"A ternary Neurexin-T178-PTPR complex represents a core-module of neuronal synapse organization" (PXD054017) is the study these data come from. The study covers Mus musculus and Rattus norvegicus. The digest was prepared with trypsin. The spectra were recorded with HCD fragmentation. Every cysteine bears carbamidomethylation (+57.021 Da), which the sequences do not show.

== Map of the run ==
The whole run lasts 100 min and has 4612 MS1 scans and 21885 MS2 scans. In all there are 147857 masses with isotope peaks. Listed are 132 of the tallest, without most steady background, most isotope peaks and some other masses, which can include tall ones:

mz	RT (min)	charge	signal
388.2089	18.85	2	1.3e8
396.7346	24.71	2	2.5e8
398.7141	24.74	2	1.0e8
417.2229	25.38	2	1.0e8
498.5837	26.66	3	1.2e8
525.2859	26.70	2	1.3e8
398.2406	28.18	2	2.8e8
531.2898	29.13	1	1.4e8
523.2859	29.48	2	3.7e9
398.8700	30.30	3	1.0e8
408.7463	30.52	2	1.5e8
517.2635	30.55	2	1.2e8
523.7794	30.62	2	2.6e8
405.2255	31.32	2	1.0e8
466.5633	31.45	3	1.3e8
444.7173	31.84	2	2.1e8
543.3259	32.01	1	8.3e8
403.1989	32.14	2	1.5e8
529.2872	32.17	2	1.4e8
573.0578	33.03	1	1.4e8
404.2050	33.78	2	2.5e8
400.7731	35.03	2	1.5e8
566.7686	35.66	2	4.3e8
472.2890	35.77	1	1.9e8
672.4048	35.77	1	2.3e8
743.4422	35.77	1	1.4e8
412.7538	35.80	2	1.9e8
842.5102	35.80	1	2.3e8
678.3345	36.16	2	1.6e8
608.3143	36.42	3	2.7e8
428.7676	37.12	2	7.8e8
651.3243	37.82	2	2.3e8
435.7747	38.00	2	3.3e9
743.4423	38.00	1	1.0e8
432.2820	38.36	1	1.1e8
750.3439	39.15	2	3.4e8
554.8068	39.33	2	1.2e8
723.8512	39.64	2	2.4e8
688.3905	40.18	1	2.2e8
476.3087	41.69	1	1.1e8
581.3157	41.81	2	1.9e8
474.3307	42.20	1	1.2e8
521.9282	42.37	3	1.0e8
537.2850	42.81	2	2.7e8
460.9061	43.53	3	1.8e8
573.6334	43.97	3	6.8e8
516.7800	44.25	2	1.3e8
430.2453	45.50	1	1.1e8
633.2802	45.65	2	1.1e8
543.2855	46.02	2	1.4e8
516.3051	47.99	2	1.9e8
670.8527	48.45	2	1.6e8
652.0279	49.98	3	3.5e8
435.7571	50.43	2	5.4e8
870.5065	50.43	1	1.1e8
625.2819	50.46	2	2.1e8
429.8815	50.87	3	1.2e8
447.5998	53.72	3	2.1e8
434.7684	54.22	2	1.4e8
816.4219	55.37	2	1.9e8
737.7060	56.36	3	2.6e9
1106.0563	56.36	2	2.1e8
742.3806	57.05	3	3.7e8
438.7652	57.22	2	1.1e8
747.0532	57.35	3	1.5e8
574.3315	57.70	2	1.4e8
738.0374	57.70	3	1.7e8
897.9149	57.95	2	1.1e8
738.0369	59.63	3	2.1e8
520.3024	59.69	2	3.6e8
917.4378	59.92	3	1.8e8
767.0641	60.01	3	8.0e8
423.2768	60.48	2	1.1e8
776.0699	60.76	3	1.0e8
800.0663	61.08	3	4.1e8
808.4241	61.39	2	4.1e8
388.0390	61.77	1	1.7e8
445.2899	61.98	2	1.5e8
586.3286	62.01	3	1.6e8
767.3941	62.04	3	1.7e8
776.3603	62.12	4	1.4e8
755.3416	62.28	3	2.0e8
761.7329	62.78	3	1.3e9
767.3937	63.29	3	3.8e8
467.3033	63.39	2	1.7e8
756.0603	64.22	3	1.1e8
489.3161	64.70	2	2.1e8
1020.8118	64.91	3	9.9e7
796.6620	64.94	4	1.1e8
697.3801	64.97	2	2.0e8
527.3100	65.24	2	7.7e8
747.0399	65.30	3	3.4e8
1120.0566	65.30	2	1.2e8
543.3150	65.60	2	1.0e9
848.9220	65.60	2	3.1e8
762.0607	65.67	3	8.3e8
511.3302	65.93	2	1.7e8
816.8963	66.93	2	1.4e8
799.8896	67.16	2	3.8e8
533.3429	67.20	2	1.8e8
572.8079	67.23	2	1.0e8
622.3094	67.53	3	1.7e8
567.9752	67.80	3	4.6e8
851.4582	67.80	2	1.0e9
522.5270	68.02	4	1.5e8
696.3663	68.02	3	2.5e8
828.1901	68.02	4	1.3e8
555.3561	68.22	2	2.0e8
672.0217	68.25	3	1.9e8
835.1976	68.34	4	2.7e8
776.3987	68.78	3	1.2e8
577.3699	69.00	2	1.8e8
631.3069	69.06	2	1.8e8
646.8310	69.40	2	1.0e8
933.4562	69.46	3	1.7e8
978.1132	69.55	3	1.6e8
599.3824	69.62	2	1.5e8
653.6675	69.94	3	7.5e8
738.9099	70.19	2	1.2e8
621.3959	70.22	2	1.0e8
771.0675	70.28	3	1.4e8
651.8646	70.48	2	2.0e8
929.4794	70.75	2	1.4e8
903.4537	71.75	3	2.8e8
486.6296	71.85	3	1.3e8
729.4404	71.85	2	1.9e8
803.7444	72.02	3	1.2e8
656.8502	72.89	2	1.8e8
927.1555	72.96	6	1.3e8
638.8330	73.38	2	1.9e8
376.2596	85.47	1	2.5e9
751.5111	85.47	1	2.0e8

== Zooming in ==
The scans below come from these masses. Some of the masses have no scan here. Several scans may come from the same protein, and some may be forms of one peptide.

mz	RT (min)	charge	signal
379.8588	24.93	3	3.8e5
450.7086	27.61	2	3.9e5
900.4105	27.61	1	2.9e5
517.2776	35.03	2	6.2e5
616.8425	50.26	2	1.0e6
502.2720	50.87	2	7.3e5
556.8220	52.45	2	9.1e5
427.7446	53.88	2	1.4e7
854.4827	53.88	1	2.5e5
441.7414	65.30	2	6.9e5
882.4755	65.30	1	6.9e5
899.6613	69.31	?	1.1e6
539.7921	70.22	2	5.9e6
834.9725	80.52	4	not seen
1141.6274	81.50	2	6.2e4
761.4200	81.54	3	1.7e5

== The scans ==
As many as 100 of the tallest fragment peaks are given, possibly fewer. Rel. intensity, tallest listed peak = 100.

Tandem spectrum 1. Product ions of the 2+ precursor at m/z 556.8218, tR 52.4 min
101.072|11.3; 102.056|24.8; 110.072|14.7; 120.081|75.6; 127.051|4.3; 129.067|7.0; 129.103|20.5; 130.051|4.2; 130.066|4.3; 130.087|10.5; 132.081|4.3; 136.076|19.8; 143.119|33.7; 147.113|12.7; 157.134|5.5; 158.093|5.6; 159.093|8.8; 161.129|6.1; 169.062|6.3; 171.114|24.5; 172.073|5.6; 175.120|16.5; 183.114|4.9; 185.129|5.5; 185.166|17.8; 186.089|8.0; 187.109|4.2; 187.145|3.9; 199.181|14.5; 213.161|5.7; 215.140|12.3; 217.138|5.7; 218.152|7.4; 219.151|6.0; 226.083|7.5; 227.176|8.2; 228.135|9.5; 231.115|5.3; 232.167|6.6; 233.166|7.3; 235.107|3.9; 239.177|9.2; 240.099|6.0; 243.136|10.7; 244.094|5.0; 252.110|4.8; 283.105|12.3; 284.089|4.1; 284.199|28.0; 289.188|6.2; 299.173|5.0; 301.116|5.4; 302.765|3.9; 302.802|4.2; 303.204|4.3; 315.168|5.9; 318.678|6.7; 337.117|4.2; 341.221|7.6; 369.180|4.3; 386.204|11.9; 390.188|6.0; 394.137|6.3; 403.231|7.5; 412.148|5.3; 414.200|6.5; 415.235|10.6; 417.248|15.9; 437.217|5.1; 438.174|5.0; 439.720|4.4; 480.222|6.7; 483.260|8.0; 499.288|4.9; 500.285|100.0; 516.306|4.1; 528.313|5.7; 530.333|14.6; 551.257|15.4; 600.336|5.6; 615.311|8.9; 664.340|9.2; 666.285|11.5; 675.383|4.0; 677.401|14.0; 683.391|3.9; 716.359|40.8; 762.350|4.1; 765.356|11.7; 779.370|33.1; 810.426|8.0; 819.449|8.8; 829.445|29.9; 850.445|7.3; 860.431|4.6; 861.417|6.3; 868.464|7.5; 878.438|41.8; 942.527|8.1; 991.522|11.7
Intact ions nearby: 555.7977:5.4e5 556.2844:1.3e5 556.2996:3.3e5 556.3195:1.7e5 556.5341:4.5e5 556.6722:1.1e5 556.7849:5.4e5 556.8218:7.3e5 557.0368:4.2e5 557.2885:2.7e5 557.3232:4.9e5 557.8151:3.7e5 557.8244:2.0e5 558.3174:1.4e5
Matched peaks:
175.120	y1
403.231	y3
500.285	y4
615.311	y5
716.359	y6
829.445	y7
942.527	y8
528.313	y9^2
171.114	b2
284.199	b3
158.093	y1-NH3
386.204	y3-NH3
483.260	y4-NH3
143.119	a2
102.056	immonium E
Likeliest peptide: GLLLTDPVER (99%)
From: Golgin subfamily A member 7B (GOLGA7B, Q9D428, Mus musculus)

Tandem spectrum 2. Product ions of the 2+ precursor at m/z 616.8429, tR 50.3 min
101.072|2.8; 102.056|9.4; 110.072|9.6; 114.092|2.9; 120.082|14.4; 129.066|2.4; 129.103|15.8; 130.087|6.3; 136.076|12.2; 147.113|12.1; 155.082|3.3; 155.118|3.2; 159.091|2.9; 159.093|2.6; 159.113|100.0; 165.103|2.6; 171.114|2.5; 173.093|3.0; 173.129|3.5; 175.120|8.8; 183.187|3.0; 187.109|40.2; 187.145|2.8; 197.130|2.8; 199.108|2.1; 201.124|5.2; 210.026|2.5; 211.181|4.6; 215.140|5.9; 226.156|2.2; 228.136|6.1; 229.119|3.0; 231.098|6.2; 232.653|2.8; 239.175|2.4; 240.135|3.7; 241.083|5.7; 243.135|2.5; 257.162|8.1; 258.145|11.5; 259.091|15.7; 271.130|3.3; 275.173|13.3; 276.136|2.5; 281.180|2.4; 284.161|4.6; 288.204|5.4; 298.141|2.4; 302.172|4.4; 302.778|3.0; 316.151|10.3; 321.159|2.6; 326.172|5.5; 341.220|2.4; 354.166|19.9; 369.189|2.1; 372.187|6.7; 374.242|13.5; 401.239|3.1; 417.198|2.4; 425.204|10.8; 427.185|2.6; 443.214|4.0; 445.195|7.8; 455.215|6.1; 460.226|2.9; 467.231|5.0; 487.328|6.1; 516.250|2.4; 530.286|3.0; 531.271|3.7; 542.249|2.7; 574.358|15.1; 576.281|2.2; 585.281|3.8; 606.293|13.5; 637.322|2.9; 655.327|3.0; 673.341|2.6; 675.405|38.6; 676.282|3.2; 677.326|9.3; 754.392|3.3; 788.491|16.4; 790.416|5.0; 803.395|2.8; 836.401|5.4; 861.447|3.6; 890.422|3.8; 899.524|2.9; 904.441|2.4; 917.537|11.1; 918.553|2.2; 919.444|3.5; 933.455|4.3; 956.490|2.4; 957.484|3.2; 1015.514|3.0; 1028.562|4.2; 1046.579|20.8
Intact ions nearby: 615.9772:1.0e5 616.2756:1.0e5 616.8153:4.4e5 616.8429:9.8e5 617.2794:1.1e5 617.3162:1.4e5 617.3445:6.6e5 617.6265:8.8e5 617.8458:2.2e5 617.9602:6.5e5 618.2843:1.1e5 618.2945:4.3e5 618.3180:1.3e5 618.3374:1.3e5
Matched peaks:
147.113	y1
275.173	y2
374.242	y3
487.328	y4
574.358	y5
675.405	y6
788.491	y7
917.537	y8
1046.579	y9
187.109	b2
316.151	b3
445.195	b4
129.103	y1-H2O
130.087	y1-NH3
257.162	y2-H2O
258.145	y2-NH3
899.524	y8-H2O
1028.562	y9-H2O
298.141	b3-H2O
427.185	b4-H2O
159.113	a2
417.198	a4
173.129	int SL-CO
187.145	int IT-CO
197.130	int IT-H2O
201.124	int SL
215.140	int IT
228.136	int VQ
229.119	int VE
231.098	int EE-CO
241.083	int EE-H2O
243.135	int EI
259.091	int EE
284.161	int ITS-H2O
302.172	int ITS
341.220	int LVQ
401.239	int TSLV
101.072	immonium Q
102.056	immonium E
Likeliest peptide: SVEEITSLVQK (99%)
From: Large ribosomal subunit protein mL43 (Mrpl43, D3ZXF8, Rattus norvegicus)

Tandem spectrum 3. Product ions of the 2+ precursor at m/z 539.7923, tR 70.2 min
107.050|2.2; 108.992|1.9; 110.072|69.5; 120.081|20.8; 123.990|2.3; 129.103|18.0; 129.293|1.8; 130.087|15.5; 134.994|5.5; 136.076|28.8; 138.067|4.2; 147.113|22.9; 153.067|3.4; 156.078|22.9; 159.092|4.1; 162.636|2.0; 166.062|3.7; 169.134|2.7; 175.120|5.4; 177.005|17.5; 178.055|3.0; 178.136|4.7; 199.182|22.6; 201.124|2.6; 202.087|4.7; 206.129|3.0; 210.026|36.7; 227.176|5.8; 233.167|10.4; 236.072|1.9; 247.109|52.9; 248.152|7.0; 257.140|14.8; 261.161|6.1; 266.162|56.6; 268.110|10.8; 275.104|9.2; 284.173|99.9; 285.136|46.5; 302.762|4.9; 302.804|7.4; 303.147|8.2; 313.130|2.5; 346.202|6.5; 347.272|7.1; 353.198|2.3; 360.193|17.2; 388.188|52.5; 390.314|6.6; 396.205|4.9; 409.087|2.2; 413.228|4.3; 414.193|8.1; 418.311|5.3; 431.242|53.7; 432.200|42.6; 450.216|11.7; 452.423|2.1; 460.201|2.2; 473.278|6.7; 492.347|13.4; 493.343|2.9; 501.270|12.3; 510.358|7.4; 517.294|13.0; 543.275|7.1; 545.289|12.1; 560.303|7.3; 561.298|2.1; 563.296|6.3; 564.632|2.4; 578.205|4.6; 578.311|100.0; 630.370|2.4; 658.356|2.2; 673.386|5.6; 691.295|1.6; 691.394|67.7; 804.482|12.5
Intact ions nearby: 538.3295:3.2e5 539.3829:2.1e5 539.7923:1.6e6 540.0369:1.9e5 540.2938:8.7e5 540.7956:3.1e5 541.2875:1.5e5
Matched peaks:
147.113	y1
284.173	y2
431.242	y3
578.311	y4
691.394	y5
346.202	y5^2
804.482	y6
275.104	b2
388.188	b3
501.270	b4
129.103	y1-H2O
130.087	y1-NH3
266.162	y2-H2O
413.228	y3-H2O
560.303	y4-H2O
247.109	a2
360.193	a3
473.278	a4
199.182	int LL-CO
227.176	int LL
233.167	int LF-CO
257.140	int FH-CO
261.161	int LF
285.136	int FH
545.289	int LFFH
110.072	immonium H
120.081	immonium F
136.076	immonium Y
Likeliest peptide: (-17.03)-QYLLFFHK (99%)
From: Calcium uniporter protein, mitochondrial (Mcu, Q3UMR5, Mus musculus)

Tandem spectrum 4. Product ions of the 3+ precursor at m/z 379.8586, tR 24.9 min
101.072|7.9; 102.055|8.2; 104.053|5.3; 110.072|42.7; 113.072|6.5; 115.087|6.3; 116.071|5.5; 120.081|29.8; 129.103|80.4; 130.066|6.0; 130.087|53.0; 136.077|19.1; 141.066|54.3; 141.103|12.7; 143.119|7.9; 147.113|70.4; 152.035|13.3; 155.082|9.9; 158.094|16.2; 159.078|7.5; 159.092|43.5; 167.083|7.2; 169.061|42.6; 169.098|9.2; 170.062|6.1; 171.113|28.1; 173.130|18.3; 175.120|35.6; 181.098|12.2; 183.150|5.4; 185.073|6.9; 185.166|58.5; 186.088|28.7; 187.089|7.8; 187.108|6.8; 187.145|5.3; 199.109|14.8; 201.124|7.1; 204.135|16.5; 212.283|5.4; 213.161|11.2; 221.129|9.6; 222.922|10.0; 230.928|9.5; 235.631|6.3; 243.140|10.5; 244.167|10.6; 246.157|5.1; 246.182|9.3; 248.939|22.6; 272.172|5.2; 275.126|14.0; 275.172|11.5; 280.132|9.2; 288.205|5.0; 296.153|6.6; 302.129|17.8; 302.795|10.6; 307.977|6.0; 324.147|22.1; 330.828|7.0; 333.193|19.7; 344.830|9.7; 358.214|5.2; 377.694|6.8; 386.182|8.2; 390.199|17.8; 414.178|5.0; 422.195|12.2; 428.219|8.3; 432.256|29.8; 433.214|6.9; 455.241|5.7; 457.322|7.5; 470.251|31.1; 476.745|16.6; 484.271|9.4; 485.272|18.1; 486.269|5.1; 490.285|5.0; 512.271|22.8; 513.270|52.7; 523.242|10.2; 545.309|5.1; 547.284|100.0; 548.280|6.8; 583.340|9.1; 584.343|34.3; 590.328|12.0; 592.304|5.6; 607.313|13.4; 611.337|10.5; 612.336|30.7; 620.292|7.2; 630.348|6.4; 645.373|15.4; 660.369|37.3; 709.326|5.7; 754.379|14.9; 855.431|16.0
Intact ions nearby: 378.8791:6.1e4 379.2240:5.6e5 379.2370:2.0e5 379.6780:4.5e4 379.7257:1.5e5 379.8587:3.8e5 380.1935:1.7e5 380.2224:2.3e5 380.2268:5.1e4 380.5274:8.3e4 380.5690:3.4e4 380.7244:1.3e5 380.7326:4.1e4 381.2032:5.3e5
Matched peaks:
147.113	y1
333.193	y2
470.251	y3
235.631	y3^2
607.313	y4
754.379	y5
377.694	y5^2
855.431	y6
428.219	y6^2
476.745	y7^2
186.088	b2
129.103	y1-H2O
130.087	y1-NH3
169.061	b2-NH3
158.094	a2
386.182	int TFH
422.195	int FHH
523.242	int TFHH
620.292	int PTFHH
110.072	immonium H
120.081	immonium F
159.092	immonium W
Likeliest peptide: ANPTFHHWK (99%)
From: Sprouty-related, EVH1 domain-containing protein 2 (Spred2, Q924S7, Mus musculus)

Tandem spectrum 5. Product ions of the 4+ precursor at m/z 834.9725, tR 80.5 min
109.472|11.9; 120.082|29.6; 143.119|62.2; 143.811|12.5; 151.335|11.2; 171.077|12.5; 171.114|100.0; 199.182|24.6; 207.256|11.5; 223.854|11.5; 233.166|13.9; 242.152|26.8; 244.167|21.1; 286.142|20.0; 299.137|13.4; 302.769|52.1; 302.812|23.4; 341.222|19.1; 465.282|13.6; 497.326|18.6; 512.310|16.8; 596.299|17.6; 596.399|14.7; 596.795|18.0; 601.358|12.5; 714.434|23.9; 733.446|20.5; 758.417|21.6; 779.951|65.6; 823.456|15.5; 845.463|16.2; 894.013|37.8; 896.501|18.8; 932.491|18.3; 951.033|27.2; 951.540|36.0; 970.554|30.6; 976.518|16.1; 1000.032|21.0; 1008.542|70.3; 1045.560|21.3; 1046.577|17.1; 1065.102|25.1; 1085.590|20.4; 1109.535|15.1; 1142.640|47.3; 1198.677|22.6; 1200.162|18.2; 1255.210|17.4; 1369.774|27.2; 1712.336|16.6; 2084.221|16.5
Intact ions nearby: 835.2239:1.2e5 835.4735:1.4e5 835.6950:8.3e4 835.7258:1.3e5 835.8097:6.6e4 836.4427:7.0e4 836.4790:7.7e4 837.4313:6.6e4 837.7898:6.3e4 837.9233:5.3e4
Matched peaks:
244.167	y2
341.222	y3
497.326	y4
596.399	y5
733.446	y6
896.501	y7
970.554	y16^2
1085.590	y18^2
1198.677	y20^2
1255.210	y21^2
171.114	b2
242.152	b3
143.119	a2
286.142	int GID
120.082	immonium F
Likeliest peptide: VAASTGIDLLLLDDFKLVINDLTYHVRPPK (90%)
From: Calcium uniporter protein, mitochondrial (Mcu, Q3UMR5, Mus musculus)

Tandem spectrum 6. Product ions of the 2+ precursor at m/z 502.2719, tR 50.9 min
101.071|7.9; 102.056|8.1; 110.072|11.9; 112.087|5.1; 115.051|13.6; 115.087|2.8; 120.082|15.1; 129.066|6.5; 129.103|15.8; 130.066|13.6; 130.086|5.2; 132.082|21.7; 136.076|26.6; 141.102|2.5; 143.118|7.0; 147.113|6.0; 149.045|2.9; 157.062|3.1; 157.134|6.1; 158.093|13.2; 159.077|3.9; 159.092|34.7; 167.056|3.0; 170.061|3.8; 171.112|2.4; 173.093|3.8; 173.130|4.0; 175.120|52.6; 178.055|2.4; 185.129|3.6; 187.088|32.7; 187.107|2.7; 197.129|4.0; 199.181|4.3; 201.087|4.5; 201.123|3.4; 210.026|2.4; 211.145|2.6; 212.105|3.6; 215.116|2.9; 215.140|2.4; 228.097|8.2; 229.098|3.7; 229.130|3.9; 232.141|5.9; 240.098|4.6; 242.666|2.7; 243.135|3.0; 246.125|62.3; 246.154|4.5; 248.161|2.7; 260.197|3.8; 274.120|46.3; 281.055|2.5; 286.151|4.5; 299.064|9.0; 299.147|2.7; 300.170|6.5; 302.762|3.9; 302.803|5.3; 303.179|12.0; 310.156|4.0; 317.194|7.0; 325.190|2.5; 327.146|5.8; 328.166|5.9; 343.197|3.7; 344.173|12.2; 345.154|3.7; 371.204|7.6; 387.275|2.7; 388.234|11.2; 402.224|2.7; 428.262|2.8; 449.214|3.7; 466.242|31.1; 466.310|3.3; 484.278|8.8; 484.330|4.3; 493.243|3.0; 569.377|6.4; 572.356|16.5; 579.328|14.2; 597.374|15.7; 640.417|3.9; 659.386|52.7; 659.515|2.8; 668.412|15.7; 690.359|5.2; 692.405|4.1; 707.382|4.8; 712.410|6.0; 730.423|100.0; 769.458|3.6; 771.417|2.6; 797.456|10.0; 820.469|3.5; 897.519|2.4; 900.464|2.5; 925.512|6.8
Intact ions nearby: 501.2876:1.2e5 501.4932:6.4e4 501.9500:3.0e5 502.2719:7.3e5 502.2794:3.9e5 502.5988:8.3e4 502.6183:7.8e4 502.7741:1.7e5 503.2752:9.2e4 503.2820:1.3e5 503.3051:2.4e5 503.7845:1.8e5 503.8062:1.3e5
Matched peaks:
175.120	y1
246.154	y2
317.194	y3
388.234	y4
572.356	y6
659.386	y7
730.423	y8
274.120	b2
345.154	b3
158.093	y1-NH3
229.130	y2-NH3
300.170	y3-NH3
371.204	y4-NH3
712.410	y8-H2O
327.146	b3-H2O
246.125	a2
157.134	int AL-CO
159.077	int AS
185.129	int AL
343.197	int ASAL
112.087	immonium R-NH3
159.092	immonium W
Likeliest peptide: SWASALAAAR (99%)
From: Growth differentiation factor 1 (Cers1, Q1HL14, Rattus norvegicus)

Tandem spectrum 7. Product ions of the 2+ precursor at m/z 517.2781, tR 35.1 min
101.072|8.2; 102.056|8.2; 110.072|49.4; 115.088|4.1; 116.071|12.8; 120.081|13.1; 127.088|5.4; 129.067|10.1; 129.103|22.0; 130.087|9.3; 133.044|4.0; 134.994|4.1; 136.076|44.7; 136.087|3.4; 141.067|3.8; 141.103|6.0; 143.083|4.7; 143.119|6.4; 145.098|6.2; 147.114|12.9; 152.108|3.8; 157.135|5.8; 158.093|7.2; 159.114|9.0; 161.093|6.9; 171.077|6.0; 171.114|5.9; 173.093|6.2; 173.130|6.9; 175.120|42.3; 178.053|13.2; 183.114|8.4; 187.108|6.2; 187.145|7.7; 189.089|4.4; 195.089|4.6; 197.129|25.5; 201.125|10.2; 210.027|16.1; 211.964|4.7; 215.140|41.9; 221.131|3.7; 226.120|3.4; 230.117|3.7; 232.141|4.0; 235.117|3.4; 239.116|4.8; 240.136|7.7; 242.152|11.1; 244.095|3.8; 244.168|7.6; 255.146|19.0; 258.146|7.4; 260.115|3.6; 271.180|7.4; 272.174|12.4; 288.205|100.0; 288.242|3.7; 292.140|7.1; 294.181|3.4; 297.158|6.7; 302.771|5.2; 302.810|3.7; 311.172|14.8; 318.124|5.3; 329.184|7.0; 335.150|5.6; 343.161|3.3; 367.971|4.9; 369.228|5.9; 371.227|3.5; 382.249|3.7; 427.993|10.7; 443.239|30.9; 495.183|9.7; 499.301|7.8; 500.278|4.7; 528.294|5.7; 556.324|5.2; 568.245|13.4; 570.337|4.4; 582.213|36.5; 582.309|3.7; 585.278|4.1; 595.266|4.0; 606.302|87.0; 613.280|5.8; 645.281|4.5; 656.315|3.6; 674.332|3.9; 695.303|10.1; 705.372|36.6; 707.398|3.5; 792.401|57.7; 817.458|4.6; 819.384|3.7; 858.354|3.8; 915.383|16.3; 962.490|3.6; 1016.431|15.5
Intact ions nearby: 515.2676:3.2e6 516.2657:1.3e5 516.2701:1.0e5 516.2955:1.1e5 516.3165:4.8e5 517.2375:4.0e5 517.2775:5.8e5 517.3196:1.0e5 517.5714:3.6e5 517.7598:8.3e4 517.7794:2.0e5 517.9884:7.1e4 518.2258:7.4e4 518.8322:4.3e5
Matched peaks:
175.120	y1
272.174	y2
443.239	y4
606.302	y5
705.372	y6
792.401	y7
129.067	b2
242.152	b3
329.184	b4
158.093	y1-NH3
255.146	y2-NH3
311.172	b4-H2O
101.072	a2
240.136	int GLS-H2O
258.146	int GLS
136.076	immonium Y
Likeliest peptide: AGLSVYGNPR (99%)
From: Solute carrier family 37 member 4 (Slc37a4, A0A0G2JTY3, Rattus norvegicus)
Looks chimeric with: ELPGHTGYLSCCR [z=3] - y2 335.150, y3 495.183, y4 582.213, y5 695.303, y7 915.383, y8 1016.431

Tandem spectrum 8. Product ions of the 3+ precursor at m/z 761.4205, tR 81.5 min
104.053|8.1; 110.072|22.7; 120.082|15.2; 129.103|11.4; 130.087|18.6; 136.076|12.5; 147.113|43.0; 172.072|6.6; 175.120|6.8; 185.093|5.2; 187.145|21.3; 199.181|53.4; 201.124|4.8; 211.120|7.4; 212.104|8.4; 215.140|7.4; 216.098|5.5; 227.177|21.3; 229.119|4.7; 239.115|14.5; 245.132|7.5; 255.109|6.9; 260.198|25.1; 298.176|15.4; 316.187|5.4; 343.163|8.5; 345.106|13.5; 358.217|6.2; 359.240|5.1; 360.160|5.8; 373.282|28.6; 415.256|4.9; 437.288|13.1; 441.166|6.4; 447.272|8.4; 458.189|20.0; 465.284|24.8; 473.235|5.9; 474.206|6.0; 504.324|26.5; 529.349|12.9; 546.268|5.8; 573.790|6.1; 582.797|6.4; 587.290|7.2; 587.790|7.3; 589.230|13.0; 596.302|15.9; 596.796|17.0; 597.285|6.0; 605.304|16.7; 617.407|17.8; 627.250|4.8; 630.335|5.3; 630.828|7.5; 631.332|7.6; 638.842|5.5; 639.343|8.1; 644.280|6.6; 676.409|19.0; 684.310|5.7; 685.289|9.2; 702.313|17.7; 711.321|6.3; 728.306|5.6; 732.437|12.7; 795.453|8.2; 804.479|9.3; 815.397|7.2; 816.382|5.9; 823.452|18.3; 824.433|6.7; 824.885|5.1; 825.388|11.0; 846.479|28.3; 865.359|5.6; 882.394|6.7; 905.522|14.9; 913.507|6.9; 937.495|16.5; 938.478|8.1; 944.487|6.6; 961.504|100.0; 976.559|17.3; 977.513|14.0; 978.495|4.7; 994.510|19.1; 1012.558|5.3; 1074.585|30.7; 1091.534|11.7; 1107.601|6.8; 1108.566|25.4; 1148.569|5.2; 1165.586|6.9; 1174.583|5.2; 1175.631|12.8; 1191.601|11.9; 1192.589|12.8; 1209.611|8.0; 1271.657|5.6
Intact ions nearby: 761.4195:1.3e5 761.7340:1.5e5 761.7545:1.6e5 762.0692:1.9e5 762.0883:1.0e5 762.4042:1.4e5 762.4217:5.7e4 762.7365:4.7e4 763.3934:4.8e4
Matched peaks:
175.120	y1
359.240	y3
529.349	y5
676.409	y6
804.479	y7
905.522	y8
976.559	y9
1107.601	y10
316.187	b3
415.256	b4
185.093	b2-H2O
298.176	b3-H2O
104.053	immonium M
120.082	immonium F
136.076	immonium Y
Likeliest peptide: TTLVLWGGLAYMATQFGILAR (90%)
From: Calcium uniporter protein, mitochondrial (Mcu, Q3UMR5, Mus musculus)
Looks chimeric with: IITHPNFNGNTLDNDIMLIK [z=3] - y1 147.113, b2 227.177, y2 260.198, y3 373.282, b4 465.284, y4 504.324, y5 617.407, y6 732.437, b7 823.452, y7 846.479, b8 937.495, y8 961.504, b9 994.510, y9 1074.585, y10 1175.631, b11 1209.611

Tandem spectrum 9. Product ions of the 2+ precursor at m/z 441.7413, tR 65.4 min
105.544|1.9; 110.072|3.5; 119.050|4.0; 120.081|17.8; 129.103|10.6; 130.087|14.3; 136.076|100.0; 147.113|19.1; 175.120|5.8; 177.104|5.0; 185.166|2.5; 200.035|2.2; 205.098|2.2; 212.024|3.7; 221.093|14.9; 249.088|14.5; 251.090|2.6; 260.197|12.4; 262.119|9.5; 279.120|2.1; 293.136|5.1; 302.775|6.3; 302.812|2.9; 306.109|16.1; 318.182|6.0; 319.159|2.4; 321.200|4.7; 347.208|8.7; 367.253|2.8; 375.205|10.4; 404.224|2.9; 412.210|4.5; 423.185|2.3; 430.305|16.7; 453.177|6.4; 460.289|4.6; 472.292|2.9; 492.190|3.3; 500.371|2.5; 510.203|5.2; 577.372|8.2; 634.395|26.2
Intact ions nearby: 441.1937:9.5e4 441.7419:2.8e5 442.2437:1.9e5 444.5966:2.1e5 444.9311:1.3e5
Matched peaks:
147.113	y1
260.197	y2
430.305	y4
577.372	y5
634.395	y6
249.088	b2
306.109	b3
453.177	b4
510.203	b5
129.103	y1-H2O
130.087	y1-NH3
492.190	b5-H2O
221.093	a2
177.104	int GF-CO
205.098	int GF
262.119	int GFG
318.182	int FGL
375.205	int GFGL
120.081	immonium F
136.076	immonium Y
Likeliest peptide: (+27.99)-GYGFGLIK (85%); none of these (15%)
From: Non-selective voltage-gated ion channel VDAC1 (Vdac1, Q60932, Mus musculus)

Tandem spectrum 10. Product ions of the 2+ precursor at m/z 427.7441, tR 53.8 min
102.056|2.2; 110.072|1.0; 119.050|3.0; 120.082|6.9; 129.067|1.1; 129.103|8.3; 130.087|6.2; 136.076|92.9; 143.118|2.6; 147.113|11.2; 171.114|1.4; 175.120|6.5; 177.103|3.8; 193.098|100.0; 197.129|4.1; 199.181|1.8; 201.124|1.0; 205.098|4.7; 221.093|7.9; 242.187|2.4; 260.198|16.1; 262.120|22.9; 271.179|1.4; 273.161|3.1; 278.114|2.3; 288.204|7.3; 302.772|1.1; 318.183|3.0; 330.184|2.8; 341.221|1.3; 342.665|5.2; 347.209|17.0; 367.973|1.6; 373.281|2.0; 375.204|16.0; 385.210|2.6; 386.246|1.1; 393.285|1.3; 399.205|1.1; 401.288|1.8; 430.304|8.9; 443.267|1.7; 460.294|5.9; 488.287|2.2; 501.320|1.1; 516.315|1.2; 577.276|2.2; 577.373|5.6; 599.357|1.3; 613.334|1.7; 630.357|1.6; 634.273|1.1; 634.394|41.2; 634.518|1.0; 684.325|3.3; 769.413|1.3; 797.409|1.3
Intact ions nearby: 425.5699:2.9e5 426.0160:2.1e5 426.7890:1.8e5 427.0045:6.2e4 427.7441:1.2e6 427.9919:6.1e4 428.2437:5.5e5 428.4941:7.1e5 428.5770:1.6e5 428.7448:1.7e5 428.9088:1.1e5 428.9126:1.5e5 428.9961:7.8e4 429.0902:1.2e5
Against scan 9, this peptide measures about 27.99 Da lighter. Shared peaks include scan 9's y1, y2, y4, y5 and y6. Shifted by that mass: that scan's b2 to 221.093, b3 to 278.114.
Matched peaks:
147.113	y1
260.198	y2
373.281	y3
430.304	y4
577.373	y5
634.394	y6
221.093	b2
278.114	b3
129.103	y1-H2O
130.087	y1-NH3
242.187	y2-H2O
577.276	b6-H2O
193.098	a2
143.118	int GL-CO
171.114	int GL
177.103	int GF-CO
205.098	int GF
262.120	int GFG
318.183	int FGL
375.204	int GFGL
120.082	immonium F
136.076	immonium Y
Likeliest peptide: GYGFGLIK (99%)
From: Non-selective voltage-gated ion channel VDAC1 (Vdac1, Q60932, Mus musculus)
Looks chimeric with: FRHENIIGINDIIR [z=4] - y1 175.120, y2 288.204, y3 401.288, y4 516.315, y5 630.357, b5 684.325, b6 797.409

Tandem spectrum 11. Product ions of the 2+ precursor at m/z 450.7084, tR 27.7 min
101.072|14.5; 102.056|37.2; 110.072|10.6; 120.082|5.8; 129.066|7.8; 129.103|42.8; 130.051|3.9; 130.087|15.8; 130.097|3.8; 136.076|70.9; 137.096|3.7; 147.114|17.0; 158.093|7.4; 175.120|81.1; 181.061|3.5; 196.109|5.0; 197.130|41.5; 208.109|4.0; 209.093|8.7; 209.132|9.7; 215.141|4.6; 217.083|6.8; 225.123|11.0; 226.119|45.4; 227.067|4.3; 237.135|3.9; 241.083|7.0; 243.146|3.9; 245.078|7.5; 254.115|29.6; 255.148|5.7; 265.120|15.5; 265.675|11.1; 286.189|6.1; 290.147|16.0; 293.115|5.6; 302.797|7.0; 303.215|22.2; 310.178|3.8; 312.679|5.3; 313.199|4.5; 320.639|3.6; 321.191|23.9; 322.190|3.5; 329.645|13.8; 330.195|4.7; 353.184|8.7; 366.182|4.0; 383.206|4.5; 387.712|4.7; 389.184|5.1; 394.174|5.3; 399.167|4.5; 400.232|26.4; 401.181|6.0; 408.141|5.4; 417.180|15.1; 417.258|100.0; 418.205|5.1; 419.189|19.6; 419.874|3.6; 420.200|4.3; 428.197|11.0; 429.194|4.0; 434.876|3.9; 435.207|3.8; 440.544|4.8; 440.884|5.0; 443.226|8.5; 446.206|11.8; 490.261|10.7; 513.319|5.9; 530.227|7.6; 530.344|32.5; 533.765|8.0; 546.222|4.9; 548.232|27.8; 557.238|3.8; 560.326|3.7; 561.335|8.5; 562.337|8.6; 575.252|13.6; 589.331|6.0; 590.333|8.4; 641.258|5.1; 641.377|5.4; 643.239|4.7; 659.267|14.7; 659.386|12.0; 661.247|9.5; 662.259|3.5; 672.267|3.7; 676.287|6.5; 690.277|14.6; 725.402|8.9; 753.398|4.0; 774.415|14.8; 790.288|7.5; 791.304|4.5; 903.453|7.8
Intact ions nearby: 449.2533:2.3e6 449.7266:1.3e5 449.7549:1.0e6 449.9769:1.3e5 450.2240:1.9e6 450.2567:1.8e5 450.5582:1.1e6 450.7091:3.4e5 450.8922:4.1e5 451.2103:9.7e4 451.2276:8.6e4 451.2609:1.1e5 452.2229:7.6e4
Matched peaks:
175.120	y1
290.147	y2
419.189	y3
548.232	y4
676.287	y5
225.123	b2
353.184	b3
158.093	y1-NH3
401.181	y3-H2O
530.227	y4-H2O
659.267	y5-NH3
329.645	y5-H2O^2
197.130	a2
101.072	immonium Q
102.056	immonium E
Likeliest peptide: (-17.03)-QLQEEDR (98%)
From: Calcium uniporter protein, mitochondrial (Mcu, Q3UMR5, Mus musculus)

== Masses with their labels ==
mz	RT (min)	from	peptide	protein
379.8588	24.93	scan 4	ANPTFHHWK	Spred2
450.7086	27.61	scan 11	(-17.03)-QLQEEDR	Mcu
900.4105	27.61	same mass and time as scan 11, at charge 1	(-17.03)-QLQEEDR	Mcu
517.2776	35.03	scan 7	AGLSVYGNPR	Slc37a4
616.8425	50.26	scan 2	SVEEITSLVQK	Mrpl43
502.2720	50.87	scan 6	SWASALAAAR	Cers1
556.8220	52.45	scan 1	GLLLTDPVER	GOLGA7B
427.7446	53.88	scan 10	GYGFGLIK	Vdac1
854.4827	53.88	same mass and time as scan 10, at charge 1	GYGFGLIK	Vdac1
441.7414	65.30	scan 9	(+27.99)-GYGFGLIK	Vdac1
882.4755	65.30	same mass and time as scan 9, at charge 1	(+27.99)-GYGFGLIK	Vdac1
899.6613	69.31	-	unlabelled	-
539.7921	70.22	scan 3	(-17.03)-QYLLFFHK	Mcu
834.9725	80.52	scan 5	VAASTGIDLLLLDDFKLVINDLTYHVRPPK	Mcu
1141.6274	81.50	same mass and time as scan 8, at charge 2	TTLVLWGGLAYMATQFGILAR	Mcu
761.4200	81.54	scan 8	TTLVLWGGLAYMATQFGILAR	Mcu

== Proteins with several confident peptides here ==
- Scans 3, 5, 8 and 11: 4 peptides of Calcium uniporter protein, mitochondrial (Mcu, Q3UMR5, Mus musculus). These scans cover residues 113-119, 134-163, 231-251 and 297-304 of its 350 residues.